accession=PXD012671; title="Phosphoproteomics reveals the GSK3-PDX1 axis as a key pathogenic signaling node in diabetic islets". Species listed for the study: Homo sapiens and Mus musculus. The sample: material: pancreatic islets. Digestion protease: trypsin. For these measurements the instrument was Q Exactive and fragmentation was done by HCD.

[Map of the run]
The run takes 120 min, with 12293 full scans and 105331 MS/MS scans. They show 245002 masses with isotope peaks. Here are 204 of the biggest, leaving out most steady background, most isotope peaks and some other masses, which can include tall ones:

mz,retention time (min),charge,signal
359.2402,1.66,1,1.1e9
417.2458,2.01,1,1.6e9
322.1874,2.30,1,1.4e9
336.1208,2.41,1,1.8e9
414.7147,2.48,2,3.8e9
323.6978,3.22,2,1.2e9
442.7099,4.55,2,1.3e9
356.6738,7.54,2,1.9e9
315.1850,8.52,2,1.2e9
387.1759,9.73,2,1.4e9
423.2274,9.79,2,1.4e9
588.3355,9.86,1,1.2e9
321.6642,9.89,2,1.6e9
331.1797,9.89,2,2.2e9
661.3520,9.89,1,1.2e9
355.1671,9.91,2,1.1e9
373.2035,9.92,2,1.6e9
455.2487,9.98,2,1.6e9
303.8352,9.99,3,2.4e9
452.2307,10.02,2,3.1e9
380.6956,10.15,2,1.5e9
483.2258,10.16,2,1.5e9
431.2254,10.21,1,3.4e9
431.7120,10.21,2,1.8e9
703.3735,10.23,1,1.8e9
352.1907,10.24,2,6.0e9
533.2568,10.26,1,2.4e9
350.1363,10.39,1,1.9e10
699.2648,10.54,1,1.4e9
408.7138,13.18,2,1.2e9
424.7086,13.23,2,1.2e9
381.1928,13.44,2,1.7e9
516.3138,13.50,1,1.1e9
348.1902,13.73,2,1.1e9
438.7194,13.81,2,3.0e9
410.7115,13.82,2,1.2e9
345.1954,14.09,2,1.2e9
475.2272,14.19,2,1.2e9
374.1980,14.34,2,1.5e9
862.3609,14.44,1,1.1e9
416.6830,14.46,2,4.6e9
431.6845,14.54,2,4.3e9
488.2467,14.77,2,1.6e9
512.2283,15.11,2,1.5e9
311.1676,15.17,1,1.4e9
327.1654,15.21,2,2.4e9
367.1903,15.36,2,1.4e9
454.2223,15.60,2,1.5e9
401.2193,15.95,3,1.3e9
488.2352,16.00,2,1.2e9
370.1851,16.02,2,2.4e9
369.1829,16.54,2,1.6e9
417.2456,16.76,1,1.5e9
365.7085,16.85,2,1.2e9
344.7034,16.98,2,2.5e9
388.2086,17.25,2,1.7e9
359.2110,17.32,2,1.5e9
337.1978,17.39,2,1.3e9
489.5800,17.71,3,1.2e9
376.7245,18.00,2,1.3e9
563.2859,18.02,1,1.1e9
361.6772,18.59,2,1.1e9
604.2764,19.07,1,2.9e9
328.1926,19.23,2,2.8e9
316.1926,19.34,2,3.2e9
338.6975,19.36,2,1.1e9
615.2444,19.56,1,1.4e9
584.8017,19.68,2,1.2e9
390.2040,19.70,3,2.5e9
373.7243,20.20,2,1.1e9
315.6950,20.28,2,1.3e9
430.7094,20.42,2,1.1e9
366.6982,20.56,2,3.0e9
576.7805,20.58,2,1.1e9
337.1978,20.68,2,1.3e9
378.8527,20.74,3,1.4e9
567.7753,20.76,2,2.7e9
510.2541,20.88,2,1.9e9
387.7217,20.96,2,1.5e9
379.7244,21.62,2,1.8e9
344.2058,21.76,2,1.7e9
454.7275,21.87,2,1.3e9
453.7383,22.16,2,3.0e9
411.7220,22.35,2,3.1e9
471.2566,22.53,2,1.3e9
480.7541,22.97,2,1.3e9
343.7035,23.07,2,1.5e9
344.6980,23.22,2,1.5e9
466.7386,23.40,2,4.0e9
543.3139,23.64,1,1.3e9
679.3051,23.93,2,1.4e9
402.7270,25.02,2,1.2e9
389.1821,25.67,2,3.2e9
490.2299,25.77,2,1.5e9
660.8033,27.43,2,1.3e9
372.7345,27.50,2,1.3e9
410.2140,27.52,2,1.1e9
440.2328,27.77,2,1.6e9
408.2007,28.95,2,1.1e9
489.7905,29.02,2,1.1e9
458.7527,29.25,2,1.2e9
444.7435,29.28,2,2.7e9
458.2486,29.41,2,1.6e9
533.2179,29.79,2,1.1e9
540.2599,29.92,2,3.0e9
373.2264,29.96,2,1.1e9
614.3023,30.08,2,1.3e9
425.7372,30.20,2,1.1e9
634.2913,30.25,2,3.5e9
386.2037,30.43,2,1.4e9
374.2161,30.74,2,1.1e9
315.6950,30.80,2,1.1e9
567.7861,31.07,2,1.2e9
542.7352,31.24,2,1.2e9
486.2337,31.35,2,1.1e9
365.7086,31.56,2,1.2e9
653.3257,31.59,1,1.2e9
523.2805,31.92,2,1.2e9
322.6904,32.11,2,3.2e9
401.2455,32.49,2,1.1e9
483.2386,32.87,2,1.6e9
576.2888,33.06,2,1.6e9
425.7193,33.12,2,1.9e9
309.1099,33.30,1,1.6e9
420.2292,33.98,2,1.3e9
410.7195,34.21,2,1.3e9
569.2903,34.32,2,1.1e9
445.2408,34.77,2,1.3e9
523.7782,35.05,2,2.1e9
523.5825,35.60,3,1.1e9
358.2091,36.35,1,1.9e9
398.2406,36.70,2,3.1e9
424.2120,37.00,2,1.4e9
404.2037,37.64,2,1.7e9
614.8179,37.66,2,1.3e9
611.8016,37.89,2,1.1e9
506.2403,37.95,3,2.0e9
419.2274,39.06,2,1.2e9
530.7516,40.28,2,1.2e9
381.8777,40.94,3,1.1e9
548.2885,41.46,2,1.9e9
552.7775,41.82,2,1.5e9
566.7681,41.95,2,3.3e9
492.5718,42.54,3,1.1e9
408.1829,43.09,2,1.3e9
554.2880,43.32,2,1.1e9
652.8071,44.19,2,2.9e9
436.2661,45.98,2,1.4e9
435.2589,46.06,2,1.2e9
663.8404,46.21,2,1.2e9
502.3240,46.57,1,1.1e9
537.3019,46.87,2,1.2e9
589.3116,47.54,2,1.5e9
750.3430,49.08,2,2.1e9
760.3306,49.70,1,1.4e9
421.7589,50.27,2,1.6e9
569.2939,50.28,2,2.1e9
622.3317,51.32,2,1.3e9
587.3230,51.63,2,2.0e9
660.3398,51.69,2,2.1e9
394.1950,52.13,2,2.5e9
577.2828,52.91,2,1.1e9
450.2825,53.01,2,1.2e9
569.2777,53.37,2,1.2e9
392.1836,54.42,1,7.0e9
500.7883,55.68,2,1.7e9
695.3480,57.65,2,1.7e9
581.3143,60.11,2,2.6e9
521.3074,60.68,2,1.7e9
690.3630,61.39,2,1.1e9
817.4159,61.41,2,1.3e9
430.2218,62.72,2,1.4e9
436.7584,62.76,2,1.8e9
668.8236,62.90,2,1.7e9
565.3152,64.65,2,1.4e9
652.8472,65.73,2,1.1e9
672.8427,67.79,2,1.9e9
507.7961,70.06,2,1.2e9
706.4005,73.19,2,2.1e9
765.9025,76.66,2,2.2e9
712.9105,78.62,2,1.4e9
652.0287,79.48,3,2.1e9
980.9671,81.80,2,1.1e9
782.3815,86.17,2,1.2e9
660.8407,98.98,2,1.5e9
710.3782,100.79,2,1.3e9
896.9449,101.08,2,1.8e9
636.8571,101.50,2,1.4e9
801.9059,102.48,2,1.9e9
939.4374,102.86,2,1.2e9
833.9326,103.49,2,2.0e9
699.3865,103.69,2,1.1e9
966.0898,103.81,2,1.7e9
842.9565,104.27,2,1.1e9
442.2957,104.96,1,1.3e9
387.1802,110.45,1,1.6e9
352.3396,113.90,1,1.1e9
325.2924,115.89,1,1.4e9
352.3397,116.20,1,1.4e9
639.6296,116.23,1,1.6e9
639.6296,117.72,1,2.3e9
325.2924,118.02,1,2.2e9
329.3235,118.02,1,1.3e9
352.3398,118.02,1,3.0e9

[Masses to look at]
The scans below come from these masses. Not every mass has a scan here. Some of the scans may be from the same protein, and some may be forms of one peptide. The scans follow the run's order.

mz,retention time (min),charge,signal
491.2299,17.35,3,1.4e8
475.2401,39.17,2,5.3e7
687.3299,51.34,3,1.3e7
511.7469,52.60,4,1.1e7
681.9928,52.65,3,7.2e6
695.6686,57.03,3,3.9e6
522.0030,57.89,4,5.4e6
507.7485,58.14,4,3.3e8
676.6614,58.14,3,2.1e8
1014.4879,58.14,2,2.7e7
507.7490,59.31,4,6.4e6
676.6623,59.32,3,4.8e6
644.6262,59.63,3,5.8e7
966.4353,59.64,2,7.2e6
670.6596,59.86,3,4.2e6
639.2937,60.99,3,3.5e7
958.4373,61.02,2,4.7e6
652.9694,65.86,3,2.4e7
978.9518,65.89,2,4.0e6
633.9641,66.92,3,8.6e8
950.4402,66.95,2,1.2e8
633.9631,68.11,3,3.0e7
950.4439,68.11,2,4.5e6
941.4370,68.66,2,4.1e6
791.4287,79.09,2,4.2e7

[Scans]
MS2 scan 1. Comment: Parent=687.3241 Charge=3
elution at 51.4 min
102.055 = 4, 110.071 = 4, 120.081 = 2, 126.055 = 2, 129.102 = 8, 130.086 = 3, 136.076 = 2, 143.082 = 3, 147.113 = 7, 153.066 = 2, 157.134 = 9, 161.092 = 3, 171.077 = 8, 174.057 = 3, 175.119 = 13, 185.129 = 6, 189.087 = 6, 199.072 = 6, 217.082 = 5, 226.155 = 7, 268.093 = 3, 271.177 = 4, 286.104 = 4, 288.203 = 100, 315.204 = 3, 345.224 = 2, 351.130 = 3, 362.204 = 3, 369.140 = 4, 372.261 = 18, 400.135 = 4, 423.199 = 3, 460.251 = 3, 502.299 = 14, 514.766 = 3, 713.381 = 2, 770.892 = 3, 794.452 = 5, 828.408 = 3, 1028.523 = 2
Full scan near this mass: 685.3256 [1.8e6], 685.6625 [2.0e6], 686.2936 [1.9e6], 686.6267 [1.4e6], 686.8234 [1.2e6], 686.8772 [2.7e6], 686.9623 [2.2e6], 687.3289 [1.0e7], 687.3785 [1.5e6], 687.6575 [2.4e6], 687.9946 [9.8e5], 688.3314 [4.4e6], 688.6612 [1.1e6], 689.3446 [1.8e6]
Marked peaks: y3 (372.261); y1-H2O (129.102); y1 (147.113); a2 (189.087); b2-H2O (199.072); b2 (217.082); y7 (794.452); a1 (102.055); b3-H2O (286.104); H immonium (110.071); y1-NH3 (130.086); int(GLHD) (423.199); y13^2 (770.892); y14^2 (828.408); y12^2 (713.381)
Call: ESSTDDSNVW(diox)IGLHDPKK (prob. 35%)
Protein: Lithostathine-1-beta (REG1B, P48304), if the peptide is right

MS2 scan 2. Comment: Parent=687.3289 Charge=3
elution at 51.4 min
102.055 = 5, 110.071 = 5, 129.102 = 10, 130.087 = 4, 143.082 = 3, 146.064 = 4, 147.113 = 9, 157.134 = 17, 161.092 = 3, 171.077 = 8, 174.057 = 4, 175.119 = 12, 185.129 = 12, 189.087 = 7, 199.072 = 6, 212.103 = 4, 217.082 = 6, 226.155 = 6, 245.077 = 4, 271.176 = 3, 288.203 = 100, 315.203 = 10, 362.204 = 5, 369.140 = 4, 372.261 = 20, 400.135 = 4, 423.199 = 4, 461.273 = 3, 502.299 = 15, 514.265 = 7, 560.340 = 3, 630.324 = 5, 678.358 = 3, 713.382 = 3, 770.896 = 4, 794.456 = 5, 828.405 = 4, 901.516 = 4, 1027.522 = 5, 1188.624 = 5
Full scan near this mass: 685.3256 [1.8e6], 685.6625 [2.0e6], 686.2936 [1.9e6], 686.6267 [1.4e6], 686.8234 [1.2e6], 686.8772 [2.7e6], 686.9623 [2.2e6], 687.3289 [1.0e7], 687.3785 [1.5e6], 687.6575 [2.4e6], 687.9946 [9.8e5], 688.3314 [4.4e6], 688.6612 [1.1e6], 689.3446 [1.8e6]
Marked peaks: y3 (372.261); y1-H2O (129.102); y1 (147.113); a2 (189.087); b2-H2O (199.072); b2 (217.082); a1 (102.055); y7 (794.456); H immonium (110.071); y14^2 (828.405); y13^2 (770.896); int(GLHD) (423.199); y1-NH3 (130.087); y12^2 (713.382)
Call: ESSTDDSNVW(diox)IGLHDPKK (prob. 35%)
Protein: Lithostathine-1-beta (REG1B, P48304), if the peptide is right

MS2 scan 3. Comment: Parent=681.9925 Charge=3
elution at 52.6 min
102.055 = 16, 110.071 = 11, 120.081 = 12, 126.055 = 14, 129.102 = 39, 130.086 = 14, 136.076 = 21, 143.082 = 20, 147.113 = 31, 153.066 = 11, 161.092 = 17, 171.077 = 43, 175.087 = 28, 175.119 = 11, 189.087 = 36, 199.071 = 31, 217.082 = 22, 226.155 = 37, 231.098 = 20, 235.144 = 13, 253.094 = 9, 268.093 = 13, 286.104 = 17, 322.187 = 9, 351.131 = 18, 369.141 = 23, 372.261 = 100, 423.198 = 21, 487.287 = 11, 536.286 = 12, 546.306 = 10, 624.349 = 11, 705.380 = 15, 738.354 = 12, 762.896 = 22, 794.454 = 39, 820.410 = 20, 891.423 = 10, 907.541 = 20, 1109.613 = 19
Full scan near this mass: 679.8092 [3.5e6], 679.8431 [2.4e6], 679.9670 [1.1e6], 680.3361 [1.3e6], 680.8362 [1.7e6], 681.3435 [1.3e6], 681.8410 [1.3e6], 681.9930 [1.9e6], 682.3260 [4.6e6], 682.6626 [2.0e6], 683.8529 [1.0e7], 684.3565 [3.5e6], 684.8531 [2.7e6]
Marked peaks: y3 (372.261); y1-H2O (129.102); y7 (794.454); int(PK) (226.155); a2 (189.087); y1 (147.113); b2-H2O (199.071); y13^2 (762.896); b2 (217.082); int(GLHD) (423.198); y14^2 (820.410); y8 (907.541); y9 (1109.613); b3-H2O (286.104); a1 (102.055); y12^2 (705.380); y1-NH3 (130.086); y4-H2O^2 (235.144); H immonium (110.071); y5 (624.349); y4 (487.287); y9-H2O^2 (546.306); int(HD) (253.094)
Call: ESSTDDSNVW(ox)IGLHDPKK (prob. 90%)
Protein: Lithostathine-1-beta (REG1B, P48304)

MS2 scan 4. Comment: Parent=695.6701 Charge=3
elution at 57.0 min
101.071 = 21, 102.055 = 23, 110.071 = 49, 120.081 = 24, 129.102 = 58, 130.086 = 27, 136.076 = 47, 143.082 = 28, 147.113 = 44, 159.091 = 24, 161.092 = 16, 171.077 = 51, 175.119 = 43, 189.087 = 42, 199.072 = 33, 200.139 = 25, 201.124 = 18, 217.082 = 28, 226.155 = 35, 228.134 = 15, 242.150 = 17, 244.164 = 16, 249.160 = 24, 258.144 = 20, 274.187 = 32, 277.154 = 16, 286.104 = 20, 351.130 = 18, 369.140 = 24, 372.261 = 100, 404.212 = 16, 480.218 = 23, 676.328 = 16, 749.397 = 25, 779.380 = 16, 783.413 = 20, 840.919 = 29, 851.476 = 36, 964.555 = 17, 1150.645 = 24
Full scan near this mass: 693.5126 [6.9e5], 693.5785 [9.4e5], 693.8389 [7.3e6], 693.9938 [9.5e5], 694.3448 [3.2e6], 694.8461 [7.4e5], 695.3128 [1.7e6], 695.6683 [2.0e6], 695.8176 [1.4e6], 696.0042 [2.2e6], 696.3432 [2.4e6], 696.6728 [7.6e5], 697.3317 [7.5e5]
Marked peaks: y3 (372.261); y1-H2O (129.102); H immonium (110.071); y1 (147.113); a2 (189.087); y7 (851.476); int(PK) (226.155); b2-H2O (199.072); y14^2 (840.919); b2 (217.082); y1-NH3 (130.086); y9 (1150.645); W immonium (159.091); int(GLH(cam)D) (480.218); a1 (102.055); b3-H2O (286.104); y13^2 (783.413); y8 (964.555)
Call: ESSTDDSNVWIGLH(cam)DPKK (prob. 35%)
Protein: Lithostathine-1-beta (REG1B, P48304), if the peptide is right

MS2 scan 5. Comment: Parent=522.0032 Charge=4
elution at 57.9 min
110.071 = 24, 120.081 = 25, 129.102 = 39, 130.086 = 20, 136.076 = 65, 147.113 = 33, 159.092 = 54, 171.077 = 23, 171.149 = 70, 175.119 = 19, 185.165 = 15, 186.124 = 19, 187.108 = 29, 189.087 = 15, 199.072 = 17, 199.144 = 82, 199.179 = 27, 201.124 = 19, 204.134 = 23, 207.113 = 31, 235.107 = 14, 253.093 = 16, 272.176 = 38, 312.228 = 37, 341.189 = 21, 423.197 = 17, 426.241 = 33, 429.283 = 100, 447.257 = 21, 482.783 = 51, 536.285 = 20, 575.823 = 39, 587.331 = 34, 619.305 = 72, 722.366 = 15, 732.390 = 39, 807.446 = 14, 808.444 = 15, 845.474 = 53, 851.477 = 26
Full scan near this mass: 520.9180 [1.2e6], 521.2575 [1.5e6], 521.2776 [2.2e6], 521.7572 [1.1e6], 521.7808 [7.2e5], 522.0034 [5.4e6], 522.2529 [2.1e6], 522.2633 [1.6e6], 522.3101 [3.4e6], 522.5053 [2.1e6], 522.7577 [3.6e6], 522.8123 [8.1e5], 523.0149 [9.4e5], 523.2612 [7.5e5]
Marked peaks: y3 (429.283); W immonium (159.092); y8^2 (482.783); y9^2 (575.823); y1-H2O (129.102); y1 (147.113); y7^2 (426.241); y7 (851.477); H immonium (110.071); y5^2 (341.189); y1-NH3 (130.086); b2-H2O (199.072); int(GLHD) (423.197); a2 (189.087)
Call: ESSTDDSNVWIGLHDPK(cam)K (prob. 20%); else ESSTDDSNVWIGLH(cam)DPKK (prob. 15%)
Protein: Lithostathine-1-beta (REG1B, P48304), if the peptide is right

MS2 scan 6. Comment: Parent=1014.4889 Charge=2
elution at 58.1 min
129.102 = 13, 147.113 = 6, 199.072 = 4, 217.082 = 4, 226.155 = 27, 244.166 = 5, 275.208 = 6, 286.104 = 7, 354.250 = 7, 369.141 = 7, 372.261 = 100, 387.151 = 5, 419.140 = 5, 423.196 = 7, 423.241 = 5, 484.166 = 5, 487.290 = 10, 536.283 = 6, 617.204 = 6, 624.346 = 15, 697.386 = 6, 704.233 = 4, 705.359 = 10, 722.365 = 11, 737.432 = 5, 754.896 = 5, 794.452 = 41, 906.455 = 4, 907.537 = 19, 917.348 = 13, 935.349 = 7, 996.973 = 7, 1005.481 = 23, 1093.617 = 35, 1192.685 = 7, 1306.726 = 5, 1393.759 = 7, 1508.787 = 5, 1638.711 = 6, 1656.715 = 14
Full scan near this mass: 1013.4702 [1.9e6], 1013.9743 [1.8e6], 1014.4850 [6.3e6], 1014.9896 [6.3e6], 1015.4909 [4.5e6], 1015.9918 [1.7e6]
Relative to scan 3, the neutral mass is about 15.99 Da lighter. Recurring here: that scan's b2, y1, y3, y4, y5, y7 and y8. Shifted by that mass, divided by the ion's charge: scan 3's y9 to 1093.617, y12^2 to 697.386, y13^2 to 754.896.
Marked peaks: y3 (372.261); y7 (794.452); y9 (1093.617); int(PK) (226.155); p-H2O^2 (1005.481); y8 (907.537); y5 (624.346); b15 (1656.715); y1-H2O (129.102); b9-H2O (917.348); y4 (487.290); y12 (1393.759); b3-H2O (286.104); y10 (1192.685); int(GLHD) (423.196); y3-H2O (354.250); b6-H2O (617.204); y2 (275.208); y1 (147.113); y12^2 (697.386); b15-H2O (1638.711); y13^2 (754.896); y11 (1306.726); int(STDD) (419.140); y6 (737.432); y13 (1508.787); b4-H2O (387.151); y16^2 (906.455); b7-H2O (704.233); b2-H2O (199.072); b2 (217.082)
Call: ESSTDDSNVWIGLHDPKK (prob. 99%)
Protein: Lithostathine-1-beta (REG1B, P48304)

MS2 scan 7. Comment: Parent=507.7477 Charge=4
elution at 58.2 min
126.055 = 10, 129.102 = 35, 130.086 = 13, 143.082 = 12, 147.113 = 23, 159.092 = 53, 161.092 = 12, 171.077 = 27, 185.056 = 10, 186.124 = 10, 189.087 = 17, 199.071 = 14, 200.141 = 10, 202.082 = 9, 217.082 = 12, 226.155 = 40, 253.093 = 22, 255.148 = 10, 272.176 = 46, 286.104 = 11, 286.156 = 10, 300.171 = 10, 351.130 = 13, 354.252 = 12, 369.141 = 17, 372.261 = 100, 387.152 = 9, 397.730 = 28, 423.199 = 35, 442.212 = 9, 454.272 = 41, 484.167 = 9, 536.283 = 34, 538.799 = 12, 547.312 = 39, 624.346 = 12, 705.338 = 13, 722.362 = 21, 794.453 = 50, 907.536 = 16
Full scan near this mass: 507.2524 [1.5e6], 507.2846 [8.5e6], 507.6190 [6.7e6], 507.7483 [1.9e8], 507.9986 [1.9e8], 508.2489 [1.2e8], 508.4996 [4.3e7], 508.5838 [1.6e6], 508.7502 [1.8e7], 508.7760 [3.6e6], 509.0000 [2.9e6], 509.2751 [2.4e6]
The same neutral mass as scan 6, in a different charge state and at about the same time. Recurring here: scan 6's b2, y1, y3, y5, y7 and y8.
Marked peaks: y3 (372.261); W immonium (159.092); y7 (794.453); int(WI-CO) (272.176); y8^2 (454.272); int(PK) (226.155); y9^2 (547.312); int(GLHD) (423.199); y1-H2O (129.102); y7^2 (397.730); y1 (147.113); int(HD) (253.093); a2 (189.087); y8 (907.536); b2-H2O (199.071); y1-NH3 (130.086); y5 (624.346); y3-H2O (354.252); y9-NH3^2 (538.799); b2 (217.082); b3-H2O (286.104); int(VW) (286.156); int(WI) (300.171); int(SN) (202.082); b4-H2O (387.152)
Call: ESSTDDSNVWIGLHDPKK (prob. 90%)
Protein: Lithostathine-1-beta (REG1B, P48304)

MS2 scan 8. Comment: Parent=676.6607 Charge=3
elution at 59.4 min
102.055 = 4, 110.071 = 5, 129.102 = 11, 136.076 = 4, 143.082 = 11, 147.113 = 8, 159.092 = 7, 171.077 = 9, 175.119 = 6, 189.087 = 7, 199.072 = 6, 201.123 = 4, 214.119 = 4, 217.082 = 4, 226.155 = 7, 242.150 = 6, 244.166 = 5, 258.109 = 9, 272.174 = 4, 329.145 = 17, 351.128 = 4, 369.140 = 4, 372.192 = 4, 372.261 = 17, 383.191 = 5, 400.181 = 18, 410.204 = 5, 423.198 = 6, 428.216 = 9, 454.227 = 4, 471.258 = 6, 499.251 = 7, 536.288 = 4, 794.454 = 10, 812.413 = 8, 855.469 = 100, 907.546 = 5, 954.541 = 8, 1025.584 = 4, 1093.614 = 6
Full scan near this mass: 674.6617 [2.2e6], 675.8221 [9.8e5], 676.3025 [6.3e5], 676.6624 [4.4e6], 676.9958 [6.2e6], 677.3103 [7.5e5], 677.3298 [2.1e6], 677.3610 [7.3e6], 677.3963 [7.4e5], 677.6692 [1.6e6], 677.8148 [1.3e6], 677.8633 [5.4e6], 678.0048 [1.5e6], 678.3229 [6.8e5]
The same neutral mass as scan 7, in a different charge state. Shared peaks include that scan's b2, y1, y3, y7 and y8.
Marked peaks: y3 (372.261); y1-H2O (129.102); y7 (794.454); y1 (147.113); y14^2 (812.413); a2 (189.087); W immonium (159.092); y9 (1093.614); b2-H2O (199.072); int(GLHD) (423.198); y8 (907.546); H immonium (110.071); a1 (102.055); b2 (217.082)
Call: ESSTDDSNVWIGLHDPKK (prob. 90%)
Protein: Lithostathine-1-beta (REG1B, P48304)

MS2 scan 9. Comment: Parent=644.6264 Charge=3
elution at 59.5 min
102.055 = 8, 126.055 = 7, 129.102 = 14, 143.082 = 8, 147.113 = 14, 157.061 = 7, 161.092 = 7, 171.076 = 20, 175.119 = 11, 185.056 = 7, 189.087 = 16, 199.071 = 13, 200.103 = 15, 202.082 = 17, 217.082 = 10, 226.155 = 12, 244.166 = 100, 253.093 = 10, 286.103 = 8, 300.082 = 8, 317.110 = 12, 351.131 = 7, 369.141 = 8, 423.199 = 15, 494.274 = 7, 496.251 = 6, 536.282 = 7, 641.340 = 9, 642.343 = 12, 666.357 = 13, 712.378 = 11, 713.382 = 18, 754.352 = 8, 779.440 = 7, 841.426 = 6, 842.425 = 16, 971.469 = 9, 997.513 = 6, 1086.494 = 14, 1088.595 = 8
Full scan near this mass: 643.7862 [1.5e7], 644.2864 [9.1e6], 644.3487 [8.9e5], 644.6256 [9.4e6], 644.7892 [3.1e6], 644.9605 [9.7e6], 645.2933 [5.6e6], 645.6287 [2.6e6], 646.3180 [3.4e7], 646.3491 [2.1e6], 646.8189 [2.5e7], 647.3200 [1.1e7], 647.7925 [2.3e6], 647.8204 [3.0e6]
Marked peaks: y2 (244.166); a2 (189.087); int(GLHD) (423.199); y1 (147.113); y1-H2O (129.102); y6 (666.357); b2-H2O (199.071); int(DSN) (317.110); y2-H2O (226.155); b2 (217.082); a1 (102.055); b3-H2O (286.103); y7 (779.440); y8 (997.513); y4 (496.251)
Call: ESSTDDSNVW(diox)IGLHDPK (prob. 40%)
Protein: Lithostathine-1-beta (REG1B, P48304), if the peptide is right

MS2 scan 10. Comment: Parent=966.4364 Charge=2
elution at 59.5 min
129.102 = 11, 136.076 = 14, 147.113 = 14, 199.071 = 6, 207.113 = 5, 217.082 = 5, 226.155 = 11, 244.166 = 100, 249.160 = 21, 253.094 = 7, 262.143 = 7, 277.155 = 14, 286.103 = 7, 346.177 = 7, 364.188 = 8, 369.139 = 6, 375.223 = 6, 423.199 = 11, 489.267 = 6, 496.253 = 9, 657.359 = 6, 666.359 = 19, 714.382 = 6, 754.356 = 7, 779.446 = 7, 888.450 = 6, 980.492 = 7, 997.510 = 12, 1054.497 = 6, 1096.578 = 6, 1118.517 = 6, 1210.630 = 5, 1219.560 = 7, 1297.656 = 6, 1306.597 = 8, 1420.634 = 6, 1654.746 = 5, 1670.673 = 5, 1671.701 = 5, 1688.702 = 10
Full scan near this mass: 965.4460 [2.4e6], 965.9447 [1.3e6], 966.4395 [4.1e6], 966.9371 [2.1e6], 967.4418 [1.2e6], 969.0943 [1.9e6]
Compared with scan 8, the neutral mass is about 96.10 Da lighter. Recurring here: that scan's b2 and y1. Moved by the same mass: scan 8's y9 to 997.510 (y8 here).
Marked peaks: y2 (244.166); y6 (666.359); y1 (147.113); y8 (997.510); y1-H2O (129.102); y2-H2O (226.155); int(GLHD) (423.199); b15 (1688.702); y4 (496.253); b3-H2O (286.103); y7 (779.446); int(HD) (253.094); y8-NH3 (980.492); y11 (1297.656); y9 (1096.578); b2-H2O (199.071); b2 (217.082); y10 (1210.630)
Call: ESSTDDSNVW(diox)IGLHDPK (prob. 90%)
Protein: Lithostathine-1-beta (REG1B, P48304)

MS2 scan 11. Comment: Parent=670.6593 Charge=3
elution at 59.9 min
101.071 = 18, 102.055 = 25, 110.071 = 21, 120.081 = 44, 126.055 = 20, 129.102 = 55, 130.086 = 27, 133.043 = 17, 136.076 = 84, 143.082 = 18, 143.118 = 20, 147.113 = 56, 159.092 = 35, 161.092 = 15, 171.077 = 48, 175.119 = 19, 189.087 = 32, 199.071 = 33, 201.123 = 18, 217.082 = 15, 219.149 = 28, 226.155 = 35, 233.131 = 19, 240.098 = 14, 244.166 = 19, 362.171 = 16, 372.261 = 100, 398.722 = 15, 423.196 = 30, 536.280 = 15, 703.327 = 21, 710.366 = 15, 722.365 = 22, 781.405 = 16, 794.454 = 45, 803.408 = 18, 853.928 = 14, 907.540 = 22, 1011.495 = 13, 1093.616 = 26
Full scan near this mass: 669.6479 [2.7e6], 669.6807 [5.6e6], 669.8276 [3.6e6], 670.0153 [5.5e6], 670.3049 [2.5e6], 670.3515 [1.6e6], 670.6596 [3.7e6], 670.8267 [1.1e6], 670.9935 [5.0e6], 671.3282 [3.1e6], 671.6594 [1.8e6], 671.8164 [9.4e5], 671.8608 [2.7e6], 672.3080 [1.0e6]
Marked peaks: y3 (372.261); y1 (147.113); y1-H2O (129.102); y7 (794.454); W immonium (159.092); int(PK) (226.155); b2-H2O (199.071); a2 (189.087); int(GLHD) (423.196); y1-NH3 (130.086); y9 (1093.616); a1 (102.055); y8 (907.540); H immonium (110.071); y14^2 (803.408); b2 (217.082); y15^2 (853.928)
Call: ESSTD(-h2o)DSNVWIGLHDPKK (prob. 15%); else ESSTDD(-h2o)SNVWIGLHDPKK (prob. 15%)
Protein: Lithostathine-1-beta (REG1B, P48304), if the peptide is right

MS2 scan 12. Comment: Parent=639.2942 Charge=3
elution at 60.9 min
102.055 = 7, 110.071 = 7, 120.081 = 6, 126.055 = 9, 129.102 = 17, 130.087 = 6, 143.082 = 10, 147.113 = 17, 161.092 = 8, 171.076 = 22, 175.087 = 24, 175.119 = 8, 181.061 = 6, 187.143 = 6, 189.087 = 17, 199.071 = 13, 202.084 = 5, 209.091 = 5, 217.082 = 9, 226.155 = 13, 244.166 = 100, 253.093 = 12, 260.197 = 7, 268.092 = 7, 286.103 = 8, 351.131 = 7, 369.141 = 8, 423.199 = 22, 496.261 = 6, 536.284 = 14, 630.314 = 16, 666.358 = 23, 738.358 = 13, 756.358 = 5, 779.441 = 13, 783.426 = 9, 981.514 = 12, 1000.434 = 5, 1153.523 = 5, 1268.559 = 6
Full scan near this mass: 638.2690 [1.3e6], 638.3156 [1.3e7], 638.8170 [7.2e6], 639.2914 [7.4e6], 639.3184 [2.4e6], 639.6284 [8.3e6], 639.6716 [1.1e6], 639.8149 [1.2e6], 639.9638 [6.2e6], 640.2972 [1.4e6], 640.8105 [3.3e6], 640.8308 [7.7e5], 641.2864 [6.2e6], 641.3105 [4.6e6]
Compared with scan 3, this peptide measures about 128.09 Da lighter. Recurring here: scan 3's b2 and y1. Shifted by that mass, divided by the ion's charge: scan 3's y3 to 244.166 (y2 here), y7 to 666.358 (y6 here), y8 to 779.441 (y7 here), y9 to 981.514 (y8 here), y14^2 to 756.358 (y13^2 here).
Marked peaks: y2 (244.166); y6 (666.358); int(GLHD) (423.199); y1 (147.113); y1-H2O (129.102); a2 (189.087); y7 (779.441); b2-H2O (199.071); y2-H2O (226.155); y8 (981.514); int(HD) (253.093); b2 (217.082); b3-H2O (286.103); a1 (102.055); H immonium (110.071); y1-NH3 (130.087); y13^2 (756.358); int(SN) (202.084)
Call: ESSTDDSNVW(ox)IGLHDPK (prob. 90%)
Protein: Lithostathine-1-beta (REG1B, P48304)

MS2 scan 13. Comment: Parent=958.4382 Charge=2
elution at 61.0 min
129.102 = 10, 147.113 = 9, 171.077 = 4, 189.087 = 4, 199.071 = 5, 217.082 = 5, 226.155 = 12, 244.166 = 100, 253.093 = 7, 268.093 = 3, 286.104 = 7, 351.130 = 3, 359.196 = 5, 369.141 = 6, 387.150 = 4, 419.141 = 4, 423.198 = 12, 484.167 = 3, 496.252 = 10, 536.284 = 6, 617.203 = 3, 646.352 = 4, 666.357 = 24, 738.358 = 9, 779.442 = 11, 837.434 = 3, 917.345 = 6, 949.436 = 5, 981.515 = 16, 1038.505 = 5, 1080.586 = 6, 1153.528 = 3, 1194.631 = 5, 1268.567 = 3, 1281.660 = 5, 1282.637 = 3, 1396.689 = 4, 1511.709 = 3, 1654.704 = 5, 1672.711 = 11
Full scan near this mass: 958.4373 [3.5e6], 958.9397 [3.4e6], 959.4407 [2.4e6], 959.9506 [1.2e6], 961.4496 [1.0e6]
Same neutral mass as scan 12, at another charge and at about the same time. Shared peaks include that scan's b2, y1, y2, y6, y7 and y8.
Marked peaks: y2 (244.166); y6 (666.357); y8 (981.515); int(GLHD) (423.198); y2-H2O (226.155); b15 (1672.711); y7 (779.442); y1-H2O (129.102); y4 (496.252); y1 (147.113); int(HD) (253.093); b3-H2O (286.104); y9 (1080.586); b9-H2O (917.345); b2-H2O (199.071); y11 (1281.660); y3 (359.196); b15-H2O (1654.704); y10 (1194.631); b2 (217.082); p-H2O^2 (949.436); y12 (1396.689); a2 (189.087); int(STDD) (419.141); b4-H2O (387.150); b6-H2O (617.203); y13 (1511.709)
Call: ESSTDDSNVW(ox)IGLHDPK (prob. 90%)
Protein: Lithostathine-1-beta (REG1B, P48304)

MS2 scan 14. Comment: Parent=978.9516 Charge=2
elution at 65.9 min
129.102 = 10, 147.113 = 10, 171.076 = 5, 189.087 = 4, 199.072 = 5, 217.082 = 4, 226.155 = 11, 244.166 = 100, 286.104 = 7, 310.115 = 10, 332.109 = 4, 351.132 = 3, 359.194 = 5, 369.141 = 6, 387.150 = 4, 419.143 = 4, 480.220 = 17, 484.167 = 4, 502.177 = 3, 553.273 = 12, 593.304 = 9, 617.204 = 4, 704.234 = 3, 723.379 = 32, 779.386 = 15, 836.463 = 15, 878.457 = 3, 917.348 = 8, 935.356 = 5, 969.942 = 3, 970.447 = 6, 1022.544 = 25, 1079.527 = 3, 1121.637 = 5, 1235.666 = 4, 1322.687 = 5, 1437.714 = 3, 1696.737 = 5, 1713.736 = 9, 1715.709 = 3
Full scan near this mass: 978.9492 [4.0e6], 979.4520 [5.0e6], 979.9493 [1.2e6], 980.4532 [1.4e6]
Relative to scan 10, the neutral mass is about 25.03 Da heavier. The peaks in common include scan 10's b2, y1 and y2. Moved by the same mass: scan 10's b15 to 1713.736, y8 to 1022.544, y11 to 1322.687.
Marked peaks: y2 (244.166); y6 (723.379); y8 (1022.544); int(GLH(cam)D) (480.220); y7 (836.463); y4 (553.273); y2-H2O (226.155); y1-H2O (129.102); int(H(cam)D) (310.115); y1 (147.113); b15 (1713.736); b9-H2O (917.348); b3-H2O (286.104); p-H2O^2 isotope (970.447); y11 (1322.687); y3 (359.194); b9 (935.356); b2-H2O (199.072); b2 (217.082); a2 (189.087); int(STDD) (419.143); b6-H2O (617.204); b4-H2O (387.150); int(TDD) (332.109); b5-H2O (502.177); b7-H2O (704.234); p-H2O^2 (969.942); y12 (1437.714)
Call: ESSTDDSNVWIGLH(cam)DPK (prob. 90%)
Protein: Lithostathine-1-beta (REG1B, P48304)

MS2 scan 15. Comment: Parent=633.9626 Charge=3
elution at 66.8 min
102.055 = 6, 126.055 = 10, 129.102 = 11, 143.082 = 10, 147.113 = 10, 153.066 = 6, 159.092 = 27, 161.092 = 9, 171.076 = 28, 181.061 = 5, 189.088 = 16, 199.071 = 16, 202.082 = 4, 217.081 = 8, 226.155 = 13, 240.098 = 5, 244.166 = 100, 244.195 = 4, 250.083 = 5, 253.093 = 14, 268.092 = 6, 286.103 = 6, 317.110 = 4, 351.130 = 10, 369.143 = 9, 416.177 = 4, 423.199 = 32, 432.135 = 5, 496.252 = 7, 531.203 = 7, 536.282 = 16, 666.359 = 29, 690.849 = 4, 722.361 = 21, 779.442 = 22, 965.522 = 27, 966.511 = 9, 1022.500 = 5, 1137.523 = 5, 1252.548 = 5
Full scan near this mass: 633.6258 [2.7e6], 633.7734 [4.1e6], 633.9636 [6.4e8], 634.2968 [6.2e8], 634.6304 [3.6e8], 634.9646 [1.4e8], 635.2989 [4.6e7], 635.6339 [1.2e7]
Against scan 14, the neutral mass is about 57.02 Da lighter. Recurring here: that scan's b2, y1 and y2. Shifted by that mass: that scan's y4 to 496.252, y6 to 666.359, y7 to 779.442, y8 to 965.522.
Marked peaks: y2 (244.166); int(GLHD) (423.199); y6 (666.359); y8 (965.522); W immonium (159.092); y7 (779.442); a2 (189.088); b2-H2O (199.071); int(HD) (253.093); y2-H2O (226.155); y1-H2O (129.102); y1 (147.113); b2 (217.081); y4 (496.252); b3-H2O (286.103); a1 (102.055); int(DDSN) (432.135); int(DSNV) (416.177); int(DSN) (317.110); y12^2 (690.849); int(SN) (202.082)
Call: ESSTDDSNVWIGLHDPK (prob. 99%)
Protein: Lithostathine-1-beta (REG1B, P48304)

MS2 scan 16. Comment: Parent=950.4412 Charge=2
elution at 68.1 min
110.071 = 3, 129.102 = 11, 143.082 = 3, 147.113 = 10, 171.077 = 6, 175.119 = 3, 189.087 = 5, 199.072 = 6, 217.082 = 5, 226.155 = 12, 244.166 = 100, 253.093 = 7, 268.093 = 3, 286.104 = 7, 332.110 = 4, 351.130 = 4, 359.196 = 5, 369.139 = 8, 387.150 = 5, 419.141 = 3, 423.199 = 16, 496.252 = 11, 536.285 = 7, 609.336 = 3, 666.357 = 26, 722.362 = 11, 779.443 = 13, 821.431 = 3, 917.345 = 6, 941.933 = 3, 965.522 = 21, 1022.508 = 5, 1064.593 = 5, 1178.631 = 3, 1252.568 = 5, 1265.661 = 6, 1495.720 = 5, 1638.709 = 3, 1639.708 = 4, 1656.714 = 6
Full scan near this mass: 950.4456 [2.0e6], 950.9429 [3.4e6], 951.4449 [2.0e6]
The same neutral mass as scan 15, at another charge. The peaks in common include that scan's b2, y1, y2, y4, y6, y7 and y8.
Marked peaks: y2 (244.166); y6 (666.357); y8 (965.522); int(GLHD) (423.199); y7 (779.443); y2-H2O (226.155); y4 (496.252); y1-H2O (129.102); y1 (147.113); b3-H2O (286.104); int(HD) (253.093); b15 (1656.714); y11 (1265.661); b9-H2O (917.345); b2-H2O (199.072); b4-H2O (387.150); y13 (1495.720); y9 (1064.593); y3 (359.196); b2 (217.082); a2 (189.087); int(TDD) (332.110); b15-H2O isotope (1639.708); H immonium (110.071); b15-H2O (1638.709); y5 (609.336); p-NH3^2 (941.933); y10 (1178.631); int(STDD) (419.141)
Call: ESSTDDSNVWIGLHDPK (prob. 99%)
Protein: Lithostathine-1-beta (REG1B, P48304)

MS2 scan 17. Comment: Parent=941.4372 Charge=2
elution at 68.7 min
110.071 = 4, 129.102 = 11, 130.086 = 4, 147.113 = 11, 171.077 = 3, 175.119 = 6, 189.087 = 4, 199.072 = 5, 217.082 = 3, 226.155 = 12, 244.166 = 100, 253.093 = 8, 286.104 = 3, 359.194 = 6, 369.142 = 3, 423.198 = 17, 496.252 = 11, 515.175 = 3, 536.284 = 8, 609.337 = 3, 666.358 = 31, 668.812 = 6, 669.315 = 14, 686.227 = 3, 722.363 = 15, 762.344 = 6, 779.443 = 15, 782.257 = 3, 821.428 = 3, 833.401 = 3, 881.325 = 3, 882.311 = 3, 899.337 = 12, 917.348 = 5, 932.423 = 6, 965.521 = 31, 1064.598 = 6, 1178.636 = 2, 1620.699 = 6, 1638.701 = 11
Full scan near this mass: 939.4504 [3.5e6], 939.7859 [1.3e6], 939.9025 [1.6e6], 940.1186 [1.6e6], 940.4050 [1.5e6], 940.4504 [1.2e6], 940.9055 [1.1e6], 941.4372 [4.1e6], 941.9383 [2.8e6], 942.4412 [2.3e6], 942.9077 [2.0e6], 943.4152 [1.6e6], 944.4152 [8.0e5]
Marked peaks: y2 (244.166); y6 (666.358); y8 (965.521); int(GLHD) (423.198); y7 (779.443); y2-H2O (226.155); b9-H2O (899.337); y1-H2O (129.102); b15 (1638.701); y4 (496.252); y1 (147.113); int(HD) (253.093); b15-H2O (1620.699); y9 (1064.598); b14^2 (762.344); p-H2O^2 (932.423); y3 (359.194); b2-H2O (199.072); b9 (917.348); H immonium (110.071); y1-NH3 (130.086); a2 (189.087); int(ST(-h2o)) (171.077); y5 (609.337); b7-H2O (686.227); y15^2 (833.401); b2 (217.082); b4-H2O (369.142); b3-H2O (286.104); y10 (1178.636)
Call: ESST(-h2o)DDSNVWIGLHDPK (prob. 40%); else ESS(-h2o)TDDSNVWIGLHDPK (prob. 30%); else ESSTD(-h2o)DSNVWIGLHDPK (prob. 10%); else ESSTDD(-h2o)SNVWIGLHDPK (prob. 10%)
Protein: Lithostathine-1-beta (REG1B, P48304)

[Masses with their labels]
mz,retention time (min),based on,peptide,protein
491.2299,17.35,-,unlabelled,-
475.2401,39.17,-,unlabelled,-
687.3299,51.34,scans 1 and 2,ESSTDDSNVW(diox)IGLHDPKK (only a guess),"REG1B, if the peptide is right"
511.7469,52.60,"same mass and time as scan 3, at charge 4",ESSTDDSNVW(ox)IGLHDPKK,REG1B
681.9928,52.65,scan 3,ESSTDDSNVW(ox)IGLHDPKK,REG1B
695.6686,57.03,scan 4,ESSTDDSNVWIGLH(cam)DPKK (only a guess),"REG1B, if the peptide is right"
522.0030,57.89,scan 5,ESSTDDSNVWIGLHDPK(cam)K (only a guess),"REG1B, if the peptide is right"
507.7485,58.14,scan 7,ESSTDDSNVWIGLHDPKK,REG1B
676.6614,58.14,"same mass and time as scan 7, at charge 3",ESSTDDSNVWIGLHDPKK,REG1B
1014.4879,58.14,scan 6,ESSTDDSNVWIGLHDPKK,REG1B
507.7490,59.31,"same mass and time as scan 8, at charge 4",ESSTDDSNVWIGLHDPKK,REG1B
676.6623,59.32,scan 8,ESSTDDSNVWIGLHDPKK,REG1B
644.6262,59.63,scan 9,ESSTDDSNVW(diox)IGLHDPK (only a guess),"REG1B, if the peptide is right"
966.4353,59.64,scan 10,ESSTDDSNVW(diox)IGLHDPK,REG1B
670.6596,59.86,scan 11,ESSTD(-h2o)DSNVWIGLHDPKK (only a guess),"REG1B, if the peptide is right"
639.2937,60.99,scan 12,ESSTDDSNVW(ox)IGLHDPK,REG1B
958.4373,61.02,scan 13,ESSTDDSNVW(ox)IGLHDPK,REG1B
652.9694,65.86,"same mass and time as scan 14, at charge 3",ESSTDDSNVWIGLH(cam)DPK,REG1B
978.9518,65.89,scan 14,ESSTDDSNVWIGLH(cam)DPK,REG1B
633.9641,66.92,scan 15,ESSTDDSNVWIGLHDPK,REG1B
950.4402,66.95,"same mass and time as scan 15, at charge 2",ESSTDDSNVWIGLHDPK,REG1B
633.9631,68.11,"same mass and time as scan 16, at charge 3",ESSTDDSNVWIGLHDPK,REG1B
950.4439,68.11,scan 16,ESSTDDSNVWIGLHDPK,REG1B
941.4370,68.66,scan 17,ESST(-h2o)DDSNVWIGLHDPK (site uncertain),REG1B
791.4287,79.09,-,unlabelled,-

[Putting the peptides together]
- Scans 3, 6, 7, 8, 10, 12, 13, 14, 15, 16 and 17: 2 peptides of Lithostathine-1-beta (REG1B, P48304). These scans cover residues 90-107 of its 166 residues. Scans 1, 2, 4, 5, 9 and 11 may belong here too.